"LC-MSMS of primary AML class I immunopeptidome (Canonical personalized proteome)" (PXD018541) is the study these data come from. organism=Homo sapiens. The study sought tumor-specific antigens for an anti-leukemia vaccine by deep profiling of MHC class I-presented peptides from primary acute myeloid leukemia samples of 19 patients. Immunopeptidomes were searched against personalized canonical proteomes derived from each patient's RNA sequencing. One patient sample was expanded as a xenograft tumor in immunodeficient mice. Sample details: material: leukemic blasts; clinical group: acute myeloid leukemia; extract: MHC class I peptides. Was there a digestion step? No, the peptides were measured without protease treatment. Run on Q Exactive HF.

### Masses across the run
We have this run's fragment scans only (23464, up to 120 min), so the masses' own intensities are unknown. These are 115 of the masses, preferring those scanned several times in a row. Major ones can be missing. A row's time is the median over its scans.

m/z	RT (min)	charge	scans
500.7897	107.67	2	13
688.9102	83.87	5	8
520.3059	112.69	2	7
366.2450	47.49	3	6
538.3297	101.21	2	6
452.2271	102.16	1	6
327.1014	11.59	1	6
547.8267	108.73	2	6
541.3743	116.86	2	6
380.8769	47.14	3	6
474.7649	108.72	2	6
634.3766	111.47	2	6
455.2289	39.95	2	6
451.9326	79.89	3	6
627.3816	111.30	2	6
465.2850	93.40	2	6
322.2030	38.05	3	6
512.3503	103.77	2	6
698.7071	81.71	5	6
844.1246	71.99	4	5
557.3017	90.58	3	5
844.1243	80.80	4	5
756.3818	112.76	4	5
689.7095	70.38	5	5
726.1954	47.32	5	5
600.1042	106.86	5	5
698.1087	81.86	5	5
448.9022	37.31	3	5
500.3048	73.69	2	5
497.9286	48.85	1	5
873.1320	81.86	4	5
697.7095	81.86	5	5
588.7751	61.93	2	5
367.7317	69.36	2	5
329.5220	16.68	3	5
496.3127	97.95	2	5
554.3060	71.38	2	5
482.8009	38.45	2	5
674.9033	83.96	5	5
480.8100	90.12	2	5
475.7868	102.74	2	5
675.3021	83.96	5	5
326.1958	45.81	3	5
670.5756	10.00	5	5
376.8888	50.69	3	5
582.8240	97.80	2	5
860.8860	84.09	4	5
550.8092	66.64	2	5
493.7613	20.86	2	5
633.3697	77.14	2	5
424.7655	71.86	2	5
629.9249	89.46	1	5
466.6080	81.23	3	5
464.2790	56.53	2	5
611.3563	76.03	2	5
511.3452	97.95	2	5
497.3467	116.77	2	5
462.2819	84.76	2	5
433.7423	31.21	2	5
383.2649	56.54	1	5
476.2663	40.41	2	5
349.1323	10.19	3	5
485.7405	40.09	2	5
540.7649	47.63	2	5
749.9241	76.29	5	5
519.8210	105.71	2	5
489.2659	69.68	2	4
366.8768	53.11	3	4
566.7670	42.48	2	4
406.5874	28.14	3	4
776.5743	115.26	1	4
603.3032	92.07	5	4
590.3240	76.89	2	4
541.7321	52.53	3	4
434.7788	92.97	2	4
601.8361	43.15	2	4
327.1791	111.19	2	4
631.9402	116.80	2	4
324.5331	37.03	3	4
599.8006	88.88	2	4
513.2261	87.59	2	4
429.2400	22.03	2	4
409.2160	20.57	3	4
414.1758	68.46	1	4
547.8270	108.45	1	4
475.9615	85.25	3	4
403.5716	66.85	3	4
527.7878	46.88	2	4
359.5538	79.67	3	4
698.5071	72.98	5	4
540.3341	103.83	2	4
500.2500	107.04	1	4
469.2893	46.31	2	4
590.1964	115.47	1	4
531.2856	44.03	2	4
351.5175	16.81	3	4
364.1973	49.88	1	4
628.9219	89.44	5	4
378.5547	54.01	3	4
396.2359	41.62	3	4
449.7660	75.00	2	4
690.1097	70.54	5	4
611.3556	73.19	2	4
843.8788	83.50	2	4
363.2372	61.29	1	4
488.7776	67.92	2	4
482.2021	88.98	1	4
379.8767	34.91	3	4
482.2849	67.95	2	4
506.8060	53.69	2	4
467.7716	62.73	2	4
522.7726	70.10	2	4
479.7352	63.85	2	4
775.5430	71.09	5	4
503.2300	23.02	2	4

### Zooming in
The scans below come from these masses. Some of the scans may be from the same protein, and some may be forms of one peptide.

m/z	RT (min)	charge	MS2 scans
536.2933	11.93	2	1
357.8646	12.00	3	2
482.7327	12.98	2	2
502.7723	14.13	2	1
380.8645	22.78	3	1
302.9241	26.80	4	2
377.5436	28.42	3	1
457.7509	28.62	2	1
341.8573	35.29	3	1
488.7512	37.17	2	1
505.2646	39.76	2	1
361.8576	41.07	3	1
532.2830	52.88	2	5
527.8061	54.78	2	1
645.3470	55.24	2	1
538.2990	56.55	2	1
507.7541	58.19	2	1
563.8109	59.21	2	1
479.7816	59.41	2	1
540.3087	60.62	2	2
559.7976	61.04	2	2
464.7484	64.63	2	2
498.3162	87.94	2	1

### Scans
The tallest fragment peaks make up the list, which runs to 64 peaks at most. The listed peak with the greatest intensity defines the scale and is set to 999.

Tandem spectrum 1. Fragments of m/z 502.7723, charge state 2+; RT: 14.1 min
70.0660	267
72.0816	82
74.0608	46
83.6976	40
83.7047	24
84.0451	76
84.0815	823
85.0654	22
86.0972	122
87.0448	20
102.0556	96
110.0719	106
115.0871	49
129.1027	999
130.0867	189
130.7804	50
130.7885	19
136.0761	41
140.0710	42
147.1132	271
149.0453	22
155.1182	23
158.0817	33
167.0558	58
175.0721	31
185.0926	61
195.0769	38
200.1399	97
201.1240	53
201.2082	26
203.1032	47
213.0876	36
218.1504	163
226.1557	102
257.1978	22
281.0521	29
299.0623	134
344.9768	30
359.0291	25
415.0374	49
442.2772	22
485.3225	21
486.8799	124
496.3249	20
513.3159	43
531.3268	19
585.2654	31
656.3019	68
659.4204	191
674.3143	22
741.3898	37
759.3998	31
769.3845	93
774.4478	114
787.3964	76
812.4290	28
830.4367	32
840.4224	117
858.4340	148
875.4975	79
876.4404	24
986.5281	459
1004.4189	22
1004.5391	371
Ions assigned:
147.11: y1
218.15: y2
659.42: y6
774.45: y7
875.50: y8
674.31: b6
787.40: b7
858.43: b8
129.10: y1-H2O
130.09: y1-NH3
200.14: y2-H2O
201.12: y2-NH3
213.09: b2-H2O
585.27: b5-H2O
656.30: b6-H2O
769.38: b7-H2O
840.42: b8-H2O
102.06: a1
203.10: a2
759.40: a7
830.44: a8
1004.54: precursor
442.28: int TRAL
74.06: imm. T
84.05: imm. E-H2O
84.08: imm. K-NH3
86.10: imm. L/I
Hits:
  ETDTRALAK (99%)

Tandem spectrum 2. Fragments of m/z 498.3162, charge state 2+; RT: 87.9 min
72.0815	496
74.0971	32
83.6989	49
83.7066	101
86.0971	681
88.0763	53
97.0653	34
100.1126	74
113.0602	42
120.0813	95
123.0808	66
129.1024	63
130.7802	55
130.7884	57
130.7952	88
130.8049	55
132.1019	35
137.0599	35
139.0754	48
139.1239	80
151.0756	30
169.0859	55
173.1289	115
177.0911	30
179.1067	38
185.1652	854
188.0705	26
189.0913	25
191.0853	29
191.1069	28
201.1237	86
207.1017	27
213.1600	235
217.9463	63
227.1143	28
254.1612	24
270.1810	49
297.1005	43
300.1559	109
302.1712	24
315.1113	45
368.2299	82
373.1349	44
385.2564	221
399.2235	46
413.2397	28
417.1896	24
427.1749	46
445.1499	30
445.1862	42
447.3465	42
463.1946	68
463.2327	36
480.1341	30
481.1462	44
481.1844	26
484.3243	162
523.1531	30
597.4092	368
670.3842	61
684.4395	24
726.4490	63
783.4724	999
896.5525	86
Ions assigned:
132.10: y1
385.26: y3
484.32: y4
597.41: y5
726.45: y6
783.47: y7
896.55: y8
213.16: b2
270.18: b3
399.22: b4
368.23: y3-NH3
185.17: a2
254.16: int PR
300.16: int LGE
413.24: int LGEL
72.08: imm. V
86.10: imm. L/I
Hits:
  VLGELVPRL (99%)

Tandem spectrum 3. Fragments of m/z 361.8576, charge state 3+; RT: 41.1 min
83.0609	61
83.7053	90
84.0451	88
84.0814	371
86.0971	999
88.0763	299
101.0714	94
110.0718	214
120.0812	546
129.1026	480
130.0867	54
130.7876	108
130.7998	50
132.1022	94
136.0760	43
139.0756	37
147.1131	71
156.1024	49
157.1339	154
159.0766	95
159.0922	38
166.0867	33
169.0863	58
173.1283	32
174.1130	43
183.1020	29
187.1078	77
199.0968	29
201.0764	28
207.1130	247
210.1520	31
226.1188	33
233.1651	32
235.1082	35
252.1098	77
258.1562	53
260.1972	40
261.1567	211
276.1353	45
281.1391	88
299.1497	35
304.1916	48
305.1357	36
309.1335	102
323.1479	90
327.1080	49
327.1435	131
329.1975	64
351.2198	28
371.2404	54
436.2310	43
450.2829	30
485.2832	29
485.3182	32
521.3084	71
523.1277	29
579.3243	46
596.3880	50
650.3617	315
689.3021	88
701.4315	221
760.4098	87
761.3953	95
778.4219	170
Ions assigned:
166.09: y1
450.28: y3
579.32: y4
650.36: y5
778.42: y6
159.08: b2
760.41: y6-H2O
761.40: y6-NH3
84.05: imm. E-H2O
84.08: imm. K-NH3
101.07: imm. Q
120.08: imm. F
Hits:
  ASFQAERKF (99%)

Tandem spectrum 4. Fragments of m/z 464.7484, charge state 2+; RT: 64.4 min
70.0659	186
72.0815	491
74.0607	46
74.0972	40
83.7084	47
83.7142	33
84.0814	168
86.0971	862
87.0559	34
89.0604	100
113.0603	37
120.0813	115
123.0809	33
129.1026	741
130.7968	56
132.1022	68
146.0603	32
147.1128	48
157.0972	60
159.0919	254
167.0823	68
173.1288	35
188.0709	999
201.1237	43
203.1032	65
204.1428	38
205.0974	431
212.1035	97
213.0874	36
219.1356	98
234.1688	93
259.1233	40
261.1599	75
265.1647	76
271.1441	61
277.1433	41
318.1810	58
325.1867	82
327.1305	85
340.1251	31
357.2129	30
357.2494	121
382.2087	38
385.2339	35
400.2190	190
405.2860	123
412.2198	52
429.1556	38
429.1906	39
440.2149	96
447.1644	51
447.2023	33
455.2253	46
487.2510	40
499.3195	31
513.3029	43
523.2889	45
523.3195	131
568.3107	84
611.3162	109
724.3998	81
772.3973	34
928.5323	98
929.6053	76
Ions assigned:
205.10: y1
318.18: y2
772.40: y6
157.10: b2
400.22: b4
611.32: b6
724.40: b7
382.21: b4-H2O
129.10: a2
212.10: int PN
213.09: int DP
325.19: int PNL
327.13: int DPN
440.21: int DPNL
455.23: int KDPN
70.07: imm. P
72.08: imm. V
84.08: imm. K-NH3
86.10: imm. L/I
87.06: imm. N
159.09: imm. W
Hits:
  GVKDPNLW (98%)

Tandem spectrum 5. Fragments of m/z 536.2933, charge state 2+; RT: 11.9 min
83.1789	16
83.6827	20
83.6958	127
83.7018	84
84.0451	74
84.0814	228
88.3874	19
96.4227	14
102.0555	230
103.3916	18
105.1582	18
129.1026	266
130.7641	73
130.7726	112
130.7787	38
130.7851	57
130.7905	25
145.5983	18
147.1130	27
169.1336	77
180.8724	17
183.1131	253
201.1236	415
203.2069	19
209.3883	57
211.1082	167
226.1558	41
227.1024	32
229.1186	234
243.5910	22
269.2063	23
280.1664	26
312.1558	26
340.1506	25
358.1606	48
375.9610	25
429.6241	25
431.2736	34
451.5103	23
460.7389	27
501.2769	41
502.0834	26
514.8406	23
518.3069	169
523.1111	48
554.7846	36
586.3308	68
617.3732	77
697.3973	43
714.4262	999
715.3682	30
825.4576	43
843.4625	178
Ions assigned:
147.11: y1
431.27: y3
518.31: y4
617.37: y5
714.43: y6
843.46: y7
229.12: b2
358.16: b3
129.10: y1-H2O
501.28: y4-NH3
697.40: y6-NH3
825.46: y7-H2O
211.11: b2-H2O
340.15: b3-H2O
102.06: a1
201.12: a2
227.10: int EP
84.05: imm. E-H2O
84.08: imm. K-NH3
Hits:
  EVEPVSRQK (99%)

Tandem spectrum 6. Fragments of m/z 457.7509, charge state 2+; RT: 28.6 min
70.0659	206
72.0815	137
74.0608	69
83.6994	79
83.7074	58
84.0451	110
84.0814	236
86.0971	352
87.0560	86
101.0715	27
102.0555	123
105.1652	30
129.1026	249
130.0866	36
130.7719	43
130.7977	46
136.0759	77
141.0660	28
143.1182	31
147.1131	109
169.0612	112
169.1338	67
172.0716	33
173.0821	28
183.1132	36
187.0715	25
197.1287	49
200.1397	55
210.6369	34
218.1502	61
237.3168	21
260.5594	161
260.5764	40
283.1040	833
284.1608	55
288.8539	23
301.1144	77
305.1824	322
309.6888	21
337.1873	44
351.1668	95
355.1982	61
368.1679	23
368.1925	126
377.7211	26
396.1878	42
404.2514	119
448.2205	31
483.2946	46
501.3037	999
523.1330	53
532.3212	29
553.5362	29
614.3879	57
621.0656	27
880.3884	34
Ions assigned:
147.11: y1
218.15: y2
305.18: y3
404.25: y4
501.30: y5
614.39: y6
187.07: b2
301.11: b3
129.10: y1-H2O
130.09: y1-NH3
200.14: y2-H2O
483.29: y5-H2O
169.06: b2-H2O
283.10: b3-H2O
396.19: b4-H2O
102.06: a1
169.13: int PV-CO
172.07: int GN
197.13: int PV
284.16: int PVS
355.20: int PVSA
70.07: imm. P
72.08: imm. V
84.05: imm. E-H2O
84.08: imm. K-NH3
86.10: imm. L/I
87.06: imm. N
Hits:
  EGNLPVSAK (99%)

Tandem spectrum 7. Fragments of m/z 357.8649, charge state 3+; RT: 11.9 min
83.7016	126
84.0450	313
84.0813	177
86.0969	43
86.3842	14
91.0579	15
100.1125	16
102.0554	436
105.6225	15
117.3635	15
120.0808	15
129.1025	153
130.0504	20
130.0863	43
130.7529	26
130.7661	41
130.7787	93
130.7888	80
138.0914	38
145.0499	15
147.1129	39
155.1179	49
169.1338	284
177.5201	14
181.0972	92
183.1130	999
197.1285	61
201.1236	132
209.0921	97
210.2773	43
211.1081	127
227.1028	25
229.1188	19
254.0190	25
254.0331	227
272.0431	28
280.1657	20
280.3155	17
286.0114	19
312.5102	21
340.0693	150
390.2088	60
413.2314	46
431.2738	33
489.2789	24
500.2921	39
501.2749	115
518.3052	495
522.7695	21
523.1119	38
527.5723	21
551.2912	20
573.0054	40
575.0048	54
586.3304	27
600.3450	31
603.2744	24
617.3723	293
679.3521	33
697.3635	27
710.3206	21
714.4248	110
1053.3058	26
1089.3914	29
Same neutral mass as scan 5, in a different charge state and at about the same time. Shared peaks include that scan's b2, y1, y3, y4, y5 and y6.
Ions assigned:
147.11: y1
138.09: y2^2
431.27: y3
518.31: y4
617.37: y5
714.42: y6
229.12: b2
129.10: y1-H2O
130.09: y1-NH3
500.29: y4-H2O
501.27: y4-NH3
600.35: y5-NH3
413.23: y7-H2O^2
211.11: b2-H2O
390.21: b7-H2O^2
102.06: a1
201.12: a2
84.05: imm. E-H2O
84.08: imm. K-NH3
Hits:
  EVEPVSRQK (99%)

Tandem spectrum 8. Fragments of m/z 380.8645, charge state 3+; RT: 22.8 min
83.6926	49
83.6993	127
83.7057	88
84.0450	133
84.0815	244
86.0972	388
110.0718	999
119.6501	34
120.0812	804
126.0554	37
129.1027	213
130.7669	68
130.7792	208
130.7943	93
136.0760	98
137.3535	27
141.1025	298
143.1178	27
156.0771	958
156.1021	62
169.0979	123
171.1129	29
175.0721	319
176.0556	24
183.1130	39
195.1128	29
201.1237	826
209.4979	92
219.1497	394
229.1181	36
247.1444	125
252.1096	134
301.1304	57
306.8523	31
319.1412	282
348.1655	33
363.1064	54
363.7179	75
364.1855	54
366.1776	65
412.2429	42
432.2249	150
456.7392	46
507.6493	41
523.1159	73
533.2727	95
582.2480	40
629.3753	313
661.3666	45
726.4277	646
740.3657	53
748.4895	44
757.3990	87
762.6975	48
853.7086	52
Ions assigned:
156.08: y1
319.14: y2
432.22: y3
533.27: y4
661.37: y5
456.74: y7^2
229.12: b2
366.18: b3
301.13: y2-H2O
757.40: y6-H2O
348.17: b3-H2O
201.12: a2
252.11: int HN
84.08: imm. K-NH3
86.10: imm. L/I
110.07: imm. H
136.08: imm. Y
Hits:
  DIHNKTLYH (99%)

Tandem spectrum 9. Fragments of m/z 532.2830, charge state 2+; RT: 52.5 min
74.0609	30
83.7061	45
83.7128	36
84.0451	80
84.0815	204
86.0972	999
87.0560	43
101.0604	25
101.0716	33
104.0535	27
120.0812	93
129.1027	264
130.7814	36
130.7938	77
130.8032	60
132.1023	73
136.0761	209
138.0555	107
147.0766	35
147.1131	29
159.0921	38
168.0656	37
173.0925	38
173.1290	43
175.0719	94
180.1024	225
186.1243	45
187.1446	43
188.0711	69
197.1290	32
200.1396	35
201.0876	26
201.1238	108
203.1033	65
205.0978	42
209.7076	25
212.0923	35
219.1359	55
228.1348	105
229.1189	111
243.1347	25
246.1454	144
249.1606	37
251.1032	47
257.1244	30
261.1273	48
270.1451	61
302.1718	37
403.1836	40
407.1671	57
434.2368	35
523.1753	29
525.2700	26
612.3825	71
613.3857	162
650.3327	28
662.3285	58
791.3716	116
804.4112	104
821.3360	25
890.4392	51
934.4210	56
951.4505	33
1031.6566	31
Ions assigned: no ion series assigned
Hits: no reliable match

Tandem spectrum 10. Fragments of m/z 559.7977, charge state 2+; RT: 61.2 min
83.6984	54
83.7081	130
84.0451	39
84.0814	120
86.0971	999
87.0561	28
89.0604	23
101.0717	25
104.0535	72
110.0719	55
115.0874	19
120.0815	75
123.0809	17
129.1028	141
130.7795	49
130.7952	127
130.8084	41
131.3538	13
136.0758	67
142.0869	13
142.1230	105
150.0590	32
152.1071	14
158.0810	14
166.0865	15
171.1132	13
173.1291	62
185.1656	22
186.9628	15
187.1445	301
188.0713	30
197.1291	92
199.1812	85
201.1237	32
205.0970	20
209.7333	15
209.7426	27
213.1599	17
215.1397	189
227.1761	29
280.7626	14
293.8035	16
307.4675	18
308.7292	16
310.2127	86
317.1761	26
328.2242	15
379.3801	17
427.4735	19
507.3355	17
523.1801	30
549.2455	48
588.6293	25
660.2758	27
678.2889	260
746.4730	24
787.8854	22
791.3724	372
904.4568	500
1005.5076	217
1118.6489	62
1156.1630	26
Ions assigned:
150.06: y1
549.25: y4
678.29: y5
791.37: y6
904.46: y7
1005.51: y8
215.14: b2
328.22: b3
660.28: y5-H2O
197.13: b2-H2O
310.21: b3-H2O
187.14: a2
199.18: int LI-CO
227.18: int LI
84.05: imm. E-H2O
86.10: imm. L/I
87.06: imm. N
104.05: imm. M
Hits:
  ITLIERENM (99%)

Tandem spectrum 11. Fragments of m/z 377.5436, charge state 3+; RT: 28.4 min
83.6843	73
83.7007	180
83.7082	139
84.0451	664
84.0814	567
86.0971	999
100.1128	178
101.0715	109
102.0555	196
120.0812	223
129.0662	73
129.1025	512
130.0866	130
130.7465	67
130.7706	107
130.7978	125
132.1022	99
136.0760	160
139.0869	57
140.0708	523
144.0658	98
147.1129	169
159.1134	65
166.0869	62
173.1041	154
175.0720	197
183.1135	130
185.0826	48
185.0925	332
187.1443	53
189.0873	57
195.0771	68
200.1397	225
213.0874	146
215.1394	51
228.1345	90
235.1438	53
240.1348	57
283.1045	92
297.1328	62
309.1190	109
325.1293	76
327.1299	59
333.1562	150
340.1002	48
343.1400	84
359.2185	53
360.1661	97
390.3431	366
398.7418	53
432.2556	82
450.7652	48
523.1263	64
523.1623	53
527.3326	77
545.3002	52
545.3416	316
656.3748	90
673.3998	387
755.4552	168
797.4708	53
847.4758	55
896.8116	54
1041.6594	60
Ions assigned:
147.11: y1
432.26: y3
545.34: y4
673.40: y5
450.77: y7^2
129.10: y1-H2O
130.09: y1-NH3
527.33: y4-H2O
656.37: y5-NH3
213.09: b2-H2O
327.13: b3-H2O
102.06: a1
84.05: imm. E-H2O
84.08: imm. K-NH3
86.10: imm. L/I
101.07: imm. Q
Hits:
  ETNLQLREK (99%)

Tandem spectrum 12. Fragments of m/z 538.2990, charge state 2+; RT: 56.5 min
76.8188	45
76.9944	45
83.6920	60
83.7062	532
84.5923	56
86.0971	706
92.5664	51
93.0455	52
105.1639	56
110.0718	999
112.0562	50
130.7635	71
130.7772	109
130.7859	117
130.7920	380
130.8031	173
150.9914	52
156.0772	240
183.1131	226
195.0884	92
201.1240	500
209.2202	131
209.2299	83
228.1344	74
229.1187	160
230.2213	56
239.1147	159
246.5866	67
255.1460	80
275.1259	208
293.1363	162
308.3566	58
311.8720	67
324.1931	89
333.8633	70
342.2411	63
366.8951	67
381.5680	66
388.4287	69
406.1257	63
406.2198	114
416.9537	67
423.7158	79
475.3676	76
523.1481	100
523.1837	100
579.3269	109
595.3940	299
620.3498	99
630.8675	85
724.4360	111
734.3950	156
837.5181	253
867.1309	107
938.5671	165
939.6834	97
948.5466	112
Ions assigned:
156.08: y1
293.14: y2
406.22: y3
620.35: y5
734.40: y6
229.12: b2
275.13: y2-H2O
324.19: b3-H2O
201.12: a2
86.10: imm. L/I
110.07: imm. H
Hits:
  EVLNTLIHH (99%)
Likely also present: HTLEPLIPR, charge 2, m/z 538.32; its peaks: b2 239.11, y5 595.39, y6 724.44, y7 837.52, y8 938.57

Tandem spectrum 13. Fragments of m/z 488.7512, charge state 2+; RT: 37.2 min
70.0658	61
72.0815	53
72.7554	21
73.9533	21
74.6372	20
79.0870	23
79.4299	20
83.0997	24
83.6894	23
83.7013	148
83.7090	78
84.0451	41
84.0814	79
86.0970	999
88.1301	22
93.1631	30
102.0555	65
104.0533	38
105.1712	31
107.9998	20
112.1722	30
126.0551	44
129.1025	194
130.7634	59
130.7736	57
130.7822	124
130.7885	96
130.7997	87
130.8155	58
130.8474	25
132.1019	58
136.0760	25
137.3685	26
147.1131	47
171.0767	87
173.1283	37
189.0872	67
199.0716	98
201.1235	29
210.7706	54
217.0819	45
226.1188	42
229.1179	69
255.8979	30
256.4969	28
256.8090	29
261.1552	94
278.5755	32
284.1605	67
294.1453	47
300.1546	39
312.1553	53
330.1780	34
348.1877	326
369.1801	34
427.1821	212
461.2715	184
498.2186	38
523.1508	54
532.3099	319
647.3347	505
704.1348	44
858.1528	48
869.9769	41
Ions assigned:
147.11: y1
261.16: y2
348.19: y3
461.27: y4
532.31: y5
647.33: y6
217.08: b2
129.10: y1-H2O
330.18: y3-H2O
199.07: b2-H2O
312.16: b3-H2O
427.18: b4-H2O
498.22: b5-H2O
102.06: a1
189.09: a2
173.13: int SI-CO
201.12: int SI
229.12: int ID
300.15: int IDA
84.05: imm. E-H2O
84.08: imm. K-NH3
86.10: imm. L/I
Hits:
  ESIDALSNK (99%)

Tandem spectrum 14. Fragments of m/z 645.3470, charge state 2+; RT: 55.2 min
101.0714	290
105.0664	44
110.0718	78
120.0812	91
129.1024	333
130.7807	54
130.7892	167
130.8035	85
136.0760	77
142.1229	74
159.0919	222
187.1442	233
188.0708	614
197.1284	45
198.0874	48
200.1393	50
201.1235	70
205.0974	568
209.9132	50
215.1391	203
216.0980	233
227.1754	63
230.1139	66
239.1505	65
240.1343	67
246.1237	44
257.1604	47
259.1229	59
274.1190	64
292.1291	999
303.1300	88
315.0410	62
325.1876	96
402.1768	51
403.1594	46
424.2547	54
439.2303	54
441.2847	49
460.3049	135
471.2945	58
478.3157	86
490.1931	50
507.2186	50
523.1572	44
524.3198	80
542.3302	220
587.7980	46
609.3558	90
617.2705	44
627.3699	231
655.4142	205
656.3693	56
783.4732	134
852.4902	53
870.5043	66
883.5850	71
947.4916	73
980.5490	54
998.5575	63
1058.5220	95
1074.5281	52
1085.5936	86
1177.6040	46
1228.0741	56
Ions assigned:
205.10: y1
292.13: y2
507.22: y4
947.49: y8
215.14: b2
471.29: b4
542.33: b5
655.41: b6
783.47: b7
870.50: b8
998.56: b9
1085.59: b10
274.12: y2-H2O
402.18: y3-H2O
403.16: y3-NH3
490.19: y4-NH3
617.27: y5-H2O
1058.52: y9-NH3
197.13: b2-H2O
325.19: b3-H2O
524.32: b5-H2O
852.49: b8-H2O
980.55: b9-H2O
187.14: a2
198.09: int QS-H2O
200.14: int KA
216.10: int QS
230.11: int TQ
257.16: int QK
303.13: int SQS
441.28: int QKAL
101.07: imm. Q
159.09: imm. W
Hits:
  ITQKALQSQSW (99%)

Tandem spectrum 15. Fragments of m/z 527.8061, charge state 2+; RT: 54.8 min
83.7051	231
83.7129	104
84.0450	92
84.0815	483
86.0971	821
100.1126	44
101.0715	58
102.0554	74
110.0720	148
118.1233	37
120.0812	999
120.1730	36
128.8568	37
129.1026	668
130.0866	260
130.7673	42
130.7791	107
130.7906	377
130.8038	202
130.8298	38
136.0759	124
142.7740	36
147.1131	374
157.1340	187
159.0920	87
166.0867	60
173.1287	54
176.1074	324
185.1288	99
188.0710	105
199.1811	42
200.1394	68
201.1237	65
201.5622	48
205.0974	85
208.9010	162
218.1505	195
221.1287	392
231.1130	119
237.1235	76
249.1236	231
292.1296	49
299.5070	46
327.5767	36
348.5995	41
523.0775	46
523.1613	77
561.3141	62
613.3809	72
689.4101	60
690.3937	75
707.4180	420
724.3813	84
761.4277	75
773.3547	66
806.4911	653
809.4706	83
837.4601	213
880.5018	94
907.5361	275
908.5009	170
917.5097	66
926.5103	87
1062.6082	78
Ions assigned:
147.11: y1
218.15: y2
707.42: y6
806.49: y7
907.54: y8
249.12: b2
561.31: b5
724.38: b6
837.46: b7
908.50: b8
129.10: y1-H2O
130.09: y1-NH3
200.14: y2-H2O
201.12: y2-NH3
690.39: y6-NH3
231.11: b2-H2O
221.13: a2
809.47: a7
880.50: a8
157.13: int LA-CO
185.13: int LA
84.08: imm. K-NH3
86.10: imm. L/I
120.08: imm. F
136.08: imm. Y
Hits:
  FTVGRYLAK (99%)

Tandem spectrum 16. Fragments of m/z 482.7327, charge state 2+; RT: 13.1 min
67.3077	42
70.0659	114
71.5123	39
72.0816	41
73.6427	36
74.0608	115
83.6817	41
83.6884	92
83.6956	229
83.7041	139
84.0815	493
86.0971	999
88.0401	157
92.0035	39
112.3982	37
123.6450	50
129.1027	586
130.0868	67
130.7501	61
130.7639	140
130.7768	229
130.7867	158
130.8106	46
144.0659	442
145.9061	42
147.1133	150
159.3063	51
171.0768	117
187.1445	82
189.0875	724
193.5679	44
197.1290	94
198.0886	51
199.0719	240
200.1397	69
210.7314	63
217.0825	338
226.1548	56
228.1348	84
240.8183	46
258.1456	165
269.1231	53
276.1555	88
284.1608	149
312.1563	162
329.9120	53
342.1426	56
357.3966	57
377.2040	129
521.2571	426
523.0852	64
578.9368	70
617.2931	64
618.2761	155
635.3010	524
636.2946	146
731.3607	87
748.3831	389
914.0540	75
Ions assigned:
147.11: y1
276.16: y2
377.20: y3
521.26: y5
635.30: y6
748.38: y7
217.08: b2
129.10: y1-H2O
130.09: y1-NH3
258.15: y2-H2O
617.29: y6-H2O
618.28: y6-NH3
731.36: y7-NH3
199.07: b2-H2O
312.16: b3-H2O
88.04: a1
189.09: a2
200.14: int LN-CO
228.13: int LN
74.06: imm. T
84.08: imm. K-NH3
86.10: imm. L/I
Hits:
  DTLNGSTEK (99%)

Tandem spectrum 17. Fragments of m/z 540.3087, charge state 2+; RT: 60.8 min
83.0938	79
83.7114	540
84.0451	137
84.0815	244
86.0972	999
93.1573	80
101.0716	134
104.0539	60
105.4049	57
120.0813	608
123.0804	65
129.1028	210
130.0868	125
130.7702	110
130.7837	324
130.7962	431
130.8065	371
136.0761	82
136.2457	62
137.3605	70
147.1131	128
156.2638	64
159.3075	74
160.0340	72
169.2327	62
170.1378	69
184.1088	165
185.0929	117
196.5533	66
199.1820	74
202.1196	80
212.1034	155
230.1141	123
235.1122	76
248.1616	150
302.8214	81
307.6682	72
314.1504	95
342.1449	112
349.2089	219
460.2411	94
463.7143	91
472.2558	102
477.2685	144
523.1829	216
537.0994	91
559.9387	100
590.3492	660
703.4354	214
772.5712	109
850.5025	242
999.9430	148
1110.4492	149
Ions assigned:
147.11: y1
248.16: y2
349.21: y3
477.27: y4
590.35: y5
703.44: y6
850.50: y7
230.11: b2
129.10: y1-H2O
130.09: y1-NH3
460.24: y4-NH3
212.10: b2-H2O
472.26: b4-H2O
101.07: a1
202.12: a2
84.05: imm. Q-NH3
84.08: imm. K-NH3
86.10: imm. L/I
120.08: imm. F
Hits:
  QTFLLQTTK (99%)

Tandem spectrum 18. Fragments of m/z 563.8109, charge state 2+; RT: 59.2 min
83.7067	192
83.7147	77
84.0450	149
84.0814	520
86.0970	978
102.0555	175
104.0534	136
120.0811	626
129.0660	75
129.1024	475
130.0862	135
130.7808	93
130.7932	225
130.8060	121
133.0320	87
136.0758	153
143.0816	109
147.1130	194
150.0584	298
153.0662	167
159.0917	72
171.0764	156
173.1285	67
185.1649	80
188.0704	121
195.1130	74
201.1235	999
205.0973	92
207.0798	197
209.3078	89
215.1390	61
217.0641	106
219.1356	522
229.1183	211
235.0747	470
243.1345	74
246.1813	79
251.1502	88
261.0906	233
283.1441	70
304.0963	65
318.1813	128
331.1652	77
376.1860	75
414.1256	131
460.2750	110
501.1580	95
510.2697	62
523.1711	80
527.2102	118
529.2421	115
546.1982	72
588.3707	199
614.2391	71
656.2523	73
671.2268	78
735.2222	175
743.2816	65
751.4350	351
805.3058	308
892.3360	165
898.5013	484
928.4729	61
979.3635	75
Ions assigned:
147.11: y1
460.28: y4
751.44: y6
898.50: y7
229.12: b2
376.19: b3
129.10: y1-H2O
130.09: y1-NH3
102.06: a1
201.12: a2
84.05: imm. E-H2O
84.08: imm. K-NH3
86.10: imm. L/I
120.08: imm. F
136.08: imm. Y
Hits:
  EVFKYLAEK (30%)
  EVFYKLLNT (10%)
The fragments do not clearly separate these candidates.

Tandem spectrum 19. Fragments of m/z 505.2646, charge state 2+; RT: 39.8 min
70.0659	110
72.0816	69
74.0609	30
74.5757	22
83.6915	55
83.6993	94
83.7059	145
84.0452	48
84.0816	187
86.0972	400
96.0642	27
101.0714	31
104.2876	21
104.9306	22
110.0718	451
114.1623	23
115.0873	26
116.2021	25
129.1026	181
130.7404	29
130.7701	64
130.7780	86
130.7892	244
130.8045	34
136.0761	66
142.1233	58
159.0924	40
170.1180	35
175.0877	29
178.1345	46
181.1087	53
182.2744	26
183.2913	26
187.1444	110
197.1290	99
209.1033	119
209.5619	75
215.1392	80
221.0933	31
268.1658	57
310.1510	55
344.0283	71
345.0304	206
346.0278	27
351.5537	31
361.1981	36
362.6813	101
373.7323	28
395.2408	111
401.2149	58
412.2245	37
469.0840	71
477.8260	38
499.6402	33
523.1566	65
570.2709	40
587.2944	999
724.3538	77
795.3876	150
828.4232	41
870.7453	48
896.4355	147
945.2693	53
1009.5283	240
Ions assigned:
361.20: y2
587.29: y4
724.35: y5
362.68: y5^2
795.39: y6
896.44: y7
215.14: b2
570.27: y4-NH3
197.13: b2-H2O
268.17: b3-H2O
187.14: a2
1009.53: precursor
181.11: int AH-CO
209.10: int AH
310.15: int TAH
70.07: imm. P
74.06: imm. T
84.05: imm. E-H2O
86.10: imm. L/I
110.07: imm. H
159.09: imm. W
Hits:
  ITAHPERW (99%)

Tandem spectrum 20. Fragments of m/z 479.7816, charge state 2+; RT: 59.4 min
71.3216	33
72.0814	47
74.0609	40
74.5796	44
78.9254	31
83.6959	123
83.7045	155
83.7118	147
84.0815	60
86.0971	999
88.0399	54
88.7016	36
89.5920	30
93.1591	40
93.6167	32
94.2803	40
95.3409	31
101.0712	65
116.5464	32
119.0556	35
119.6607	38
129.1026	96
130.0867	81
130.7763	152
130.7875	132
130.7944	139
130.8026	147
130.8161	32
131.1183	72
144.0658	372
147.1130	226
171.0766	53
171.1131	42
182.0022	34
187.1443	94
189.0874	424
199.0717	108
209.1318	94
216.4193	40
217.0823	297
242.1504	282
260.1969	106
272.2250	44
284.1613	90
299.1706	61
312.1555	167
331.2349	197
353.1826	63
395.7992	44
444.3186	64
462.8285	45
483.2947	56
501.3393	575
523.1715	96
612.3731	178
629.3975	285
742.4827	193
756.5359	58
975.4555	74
Ions assigned:
147.11: y1
260.20: y2
331.23: y3
444.32: y4
501.34: y5
629.40: y6
742.48: y7
217.08: b2
129.10: y1-H2O
130.09: y1-NH3
612.37: y6-NH3
199.07: b2-H2O
312.16: b3-H2O
88.04: a1
189.09: a2
171.11: int GI
242.15: int LQ
299.17: int LQG
74.06: imm. T
84.08: imm. K-NH3
86.10: imm. L/I
101.07: imm. Q
Hits:
  DTLQGIALK (99%)

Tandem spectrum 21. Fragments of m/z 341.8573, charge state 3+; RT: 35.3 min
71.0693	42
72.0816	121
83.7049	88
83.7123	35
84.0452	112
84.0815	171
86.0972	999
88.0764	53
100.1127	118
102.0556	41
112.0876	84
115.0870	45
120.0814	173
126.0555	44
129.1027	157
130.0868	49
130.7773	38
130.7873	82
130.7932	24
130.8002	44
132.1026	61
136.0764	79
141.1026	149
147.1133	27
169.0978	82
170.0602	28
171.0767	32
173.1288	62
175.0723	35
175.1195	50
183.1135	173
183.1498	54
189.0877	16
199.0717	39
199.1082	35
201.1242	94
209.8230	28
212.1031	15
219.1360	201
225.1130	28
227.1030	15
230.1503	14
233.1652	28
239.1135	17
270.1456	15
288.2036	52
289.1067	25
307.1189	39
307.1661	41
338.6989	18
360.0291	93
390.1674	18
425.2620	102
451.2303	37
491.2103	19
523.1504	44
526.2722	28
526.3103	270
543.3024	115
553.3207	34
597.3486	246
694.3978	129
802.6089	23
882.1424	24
Ions assigned:
175.12: y1
288.20: y2
425.26: y3
526.31: y4
597.35: y5
694.40: y6
338.70: y6-H2O^2
199.07: b2-H2O
102.06: a1
189.09: a2
270.15: int PAT
84.05: imm. E-H2O
86.10: imm. L/I
112.09: imm. R-NH3
Hits:
  ESLPATHIR (99%)

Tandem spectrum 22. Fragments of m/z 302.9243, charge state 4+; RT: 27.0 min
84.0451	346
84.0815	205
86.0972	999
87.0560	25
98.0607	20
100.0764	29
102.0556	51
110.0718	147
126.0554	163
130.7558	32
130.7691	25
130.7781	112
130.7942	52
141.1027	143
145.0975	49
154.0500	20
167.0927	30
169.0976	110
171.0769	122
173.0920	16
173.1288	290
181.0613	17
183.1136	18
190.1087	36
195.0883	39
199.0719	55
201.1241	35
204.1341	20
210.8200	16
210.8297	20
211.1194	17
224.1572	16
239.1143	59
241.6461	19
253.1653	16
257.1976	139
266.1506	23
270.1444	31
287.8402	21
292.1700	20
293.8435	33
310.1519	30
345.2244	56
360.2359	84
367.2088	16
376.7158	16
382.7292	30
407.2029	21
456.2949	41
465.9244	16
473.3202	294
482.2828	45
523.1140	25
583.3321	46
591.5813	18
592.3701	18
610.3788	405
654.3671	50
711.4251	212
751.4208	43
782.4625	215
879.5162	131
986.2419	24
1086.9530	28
Against scan 21, the neutral mass is about 185.12 Da heavier. Shifted by that mass: scan 21's y1 to 360.24 (y3 here), y2 to 473.32 (y4 here), y3 to 610.38 (y5 here), y4 to 711.43 (y6 here), y5 to 782.46 (y7 here).
Ions assigned:
204.13: y2
360.24: y3
473.32: y4
610.38: y5
711.43: y6
782.46: y7
879.52: y8
293.84: y8^3
456.29: y4-NH3
382.73: y7-H2O^2
199.07: b2-H2O
102.06: a1
141.10: int PA-CO
145.10: int AT-CO
169.10: int PA
173.09: int AT
173.13: int SL-CO
183.11: int SL-H2O
201.12: int SL
211.12: int TH-CO
239.11: int TH
270.14: int PAT
310.15: int ATH
407.20: int PATH
84.05: imm. E-H2O
84.08: imm. K-NH3
86.10: imm. L/I
110.07: imm. H
Hits:
  ESLPATHIRGK (99%)

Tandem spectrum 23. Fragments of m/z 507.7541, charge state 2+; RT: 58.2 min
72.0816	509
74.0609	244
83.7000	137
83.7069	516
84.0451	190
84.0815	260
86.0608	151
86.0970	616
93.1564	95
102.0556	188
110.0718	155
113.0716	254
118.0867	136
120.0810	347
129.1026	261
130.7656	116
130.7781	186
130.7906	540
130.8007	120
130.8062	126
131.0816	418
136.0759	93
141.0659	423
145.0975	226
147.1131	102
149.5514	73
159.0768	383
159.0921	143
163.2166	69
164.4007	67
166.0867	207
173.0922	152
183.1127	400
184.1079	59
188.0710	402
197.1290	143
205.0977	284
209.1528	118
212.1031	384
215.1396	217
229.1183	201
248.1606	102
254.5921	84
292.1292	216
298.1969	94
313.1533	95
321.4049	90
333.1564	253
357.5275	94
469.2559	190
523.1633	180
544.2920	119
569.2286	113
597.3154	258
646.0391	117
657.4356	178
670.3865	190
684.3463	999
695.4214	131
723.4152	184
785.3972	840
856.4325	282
Ions assigned:
166.09: y1
313.15: y2
469.26: y3
597.32: y4
684.35: y5
785.40: y6
856.43: y7
159.08: b2
141.07: b2-H2O
212.10: b3-H2O
131.08: a2
74.06: imm. T
84.05: imm. Q-NH3
120.08: imm. F
Hits:
  GTATSQRFF (99%)

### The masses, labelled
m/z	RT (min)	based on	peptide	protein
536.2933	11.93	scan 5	EVEPVSRQK	ERG28
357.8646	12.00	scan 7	EVEPVSRQK	ERG28
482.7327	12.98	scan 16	DTLNGSTEK	QKI
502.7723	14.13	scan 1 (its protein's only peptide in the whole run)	ETDTRALAK	TFEC (rests on one peptide)
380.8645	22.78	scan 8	DIHNKTLYH	ERG28
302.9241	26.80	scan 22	ESLPATHIRGK	MTA2 (or a close relative)
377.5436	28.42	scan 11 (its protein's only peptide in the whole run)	ETNLQLREK	PIBF1 (rests on one peptide)
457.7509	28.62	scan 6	EGNLPVSAK	DGKD (or a close relative)
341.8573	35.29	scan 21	ESLPATHIR	MTA2 (or a close relative)
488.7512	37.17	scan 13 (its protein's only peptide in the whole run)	ESIDALSNK	POLK (rests on one peptide)
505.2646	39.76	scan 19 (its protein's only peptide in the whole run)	ITAHPERW	GTF3C2 (rests on one peptide)
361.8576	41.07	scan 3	ASFQAERKF	KDM4B
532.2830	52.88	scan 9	unknown	-
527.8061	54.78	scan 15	FTVGRYLAK	ECPAS
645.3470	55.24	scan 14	ITQKALQSQSW	ECPAS
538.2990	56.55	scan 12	EVLNTLIHH	FBXW11
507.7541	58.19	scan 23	GTATSQRFF	SUGT1
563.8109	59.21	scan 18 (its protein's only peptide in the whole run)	EVFKYLAEK (only a guess)	RAB23, if the peptide is right (rests on one peptide)
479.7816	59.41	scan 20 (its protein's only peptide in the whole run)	DTLQGIALK	LYSMD2 (rests on one peptide)
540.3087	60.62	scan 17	QTFLLQTTK	MTA2
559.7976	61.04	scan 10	ITLIERENM	SMARCA5
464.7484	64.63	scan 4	GVKDPNLW	SUPT5H
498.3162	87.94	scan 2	VLGELVPRL	ECPAS

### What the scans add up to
- Scans 2, 14 and 15: 3 peptides of Proteasome adapter and scaffold protein ECM29 (ECPAS, Q5VYK3). These scans cover residues 758-766, 1355-1363 and 1531-1541 of its 1845 residues.
- Scans 5, 7 and 8: 2 peptides of Ergosterol biosynthetic protein 28 homolog (ERG28, Q9UKR5). These scans cover residues 70-78 and 129-137 of its 140 residues.
- Scans 17, 21 and 22: 3 peptides of Metastasis-associated protein MTA2 (MTA2, O94776). These scans cover residues 95-105 and 452-460 of its 668 residues. 2 of the peptides could also come from a close relative.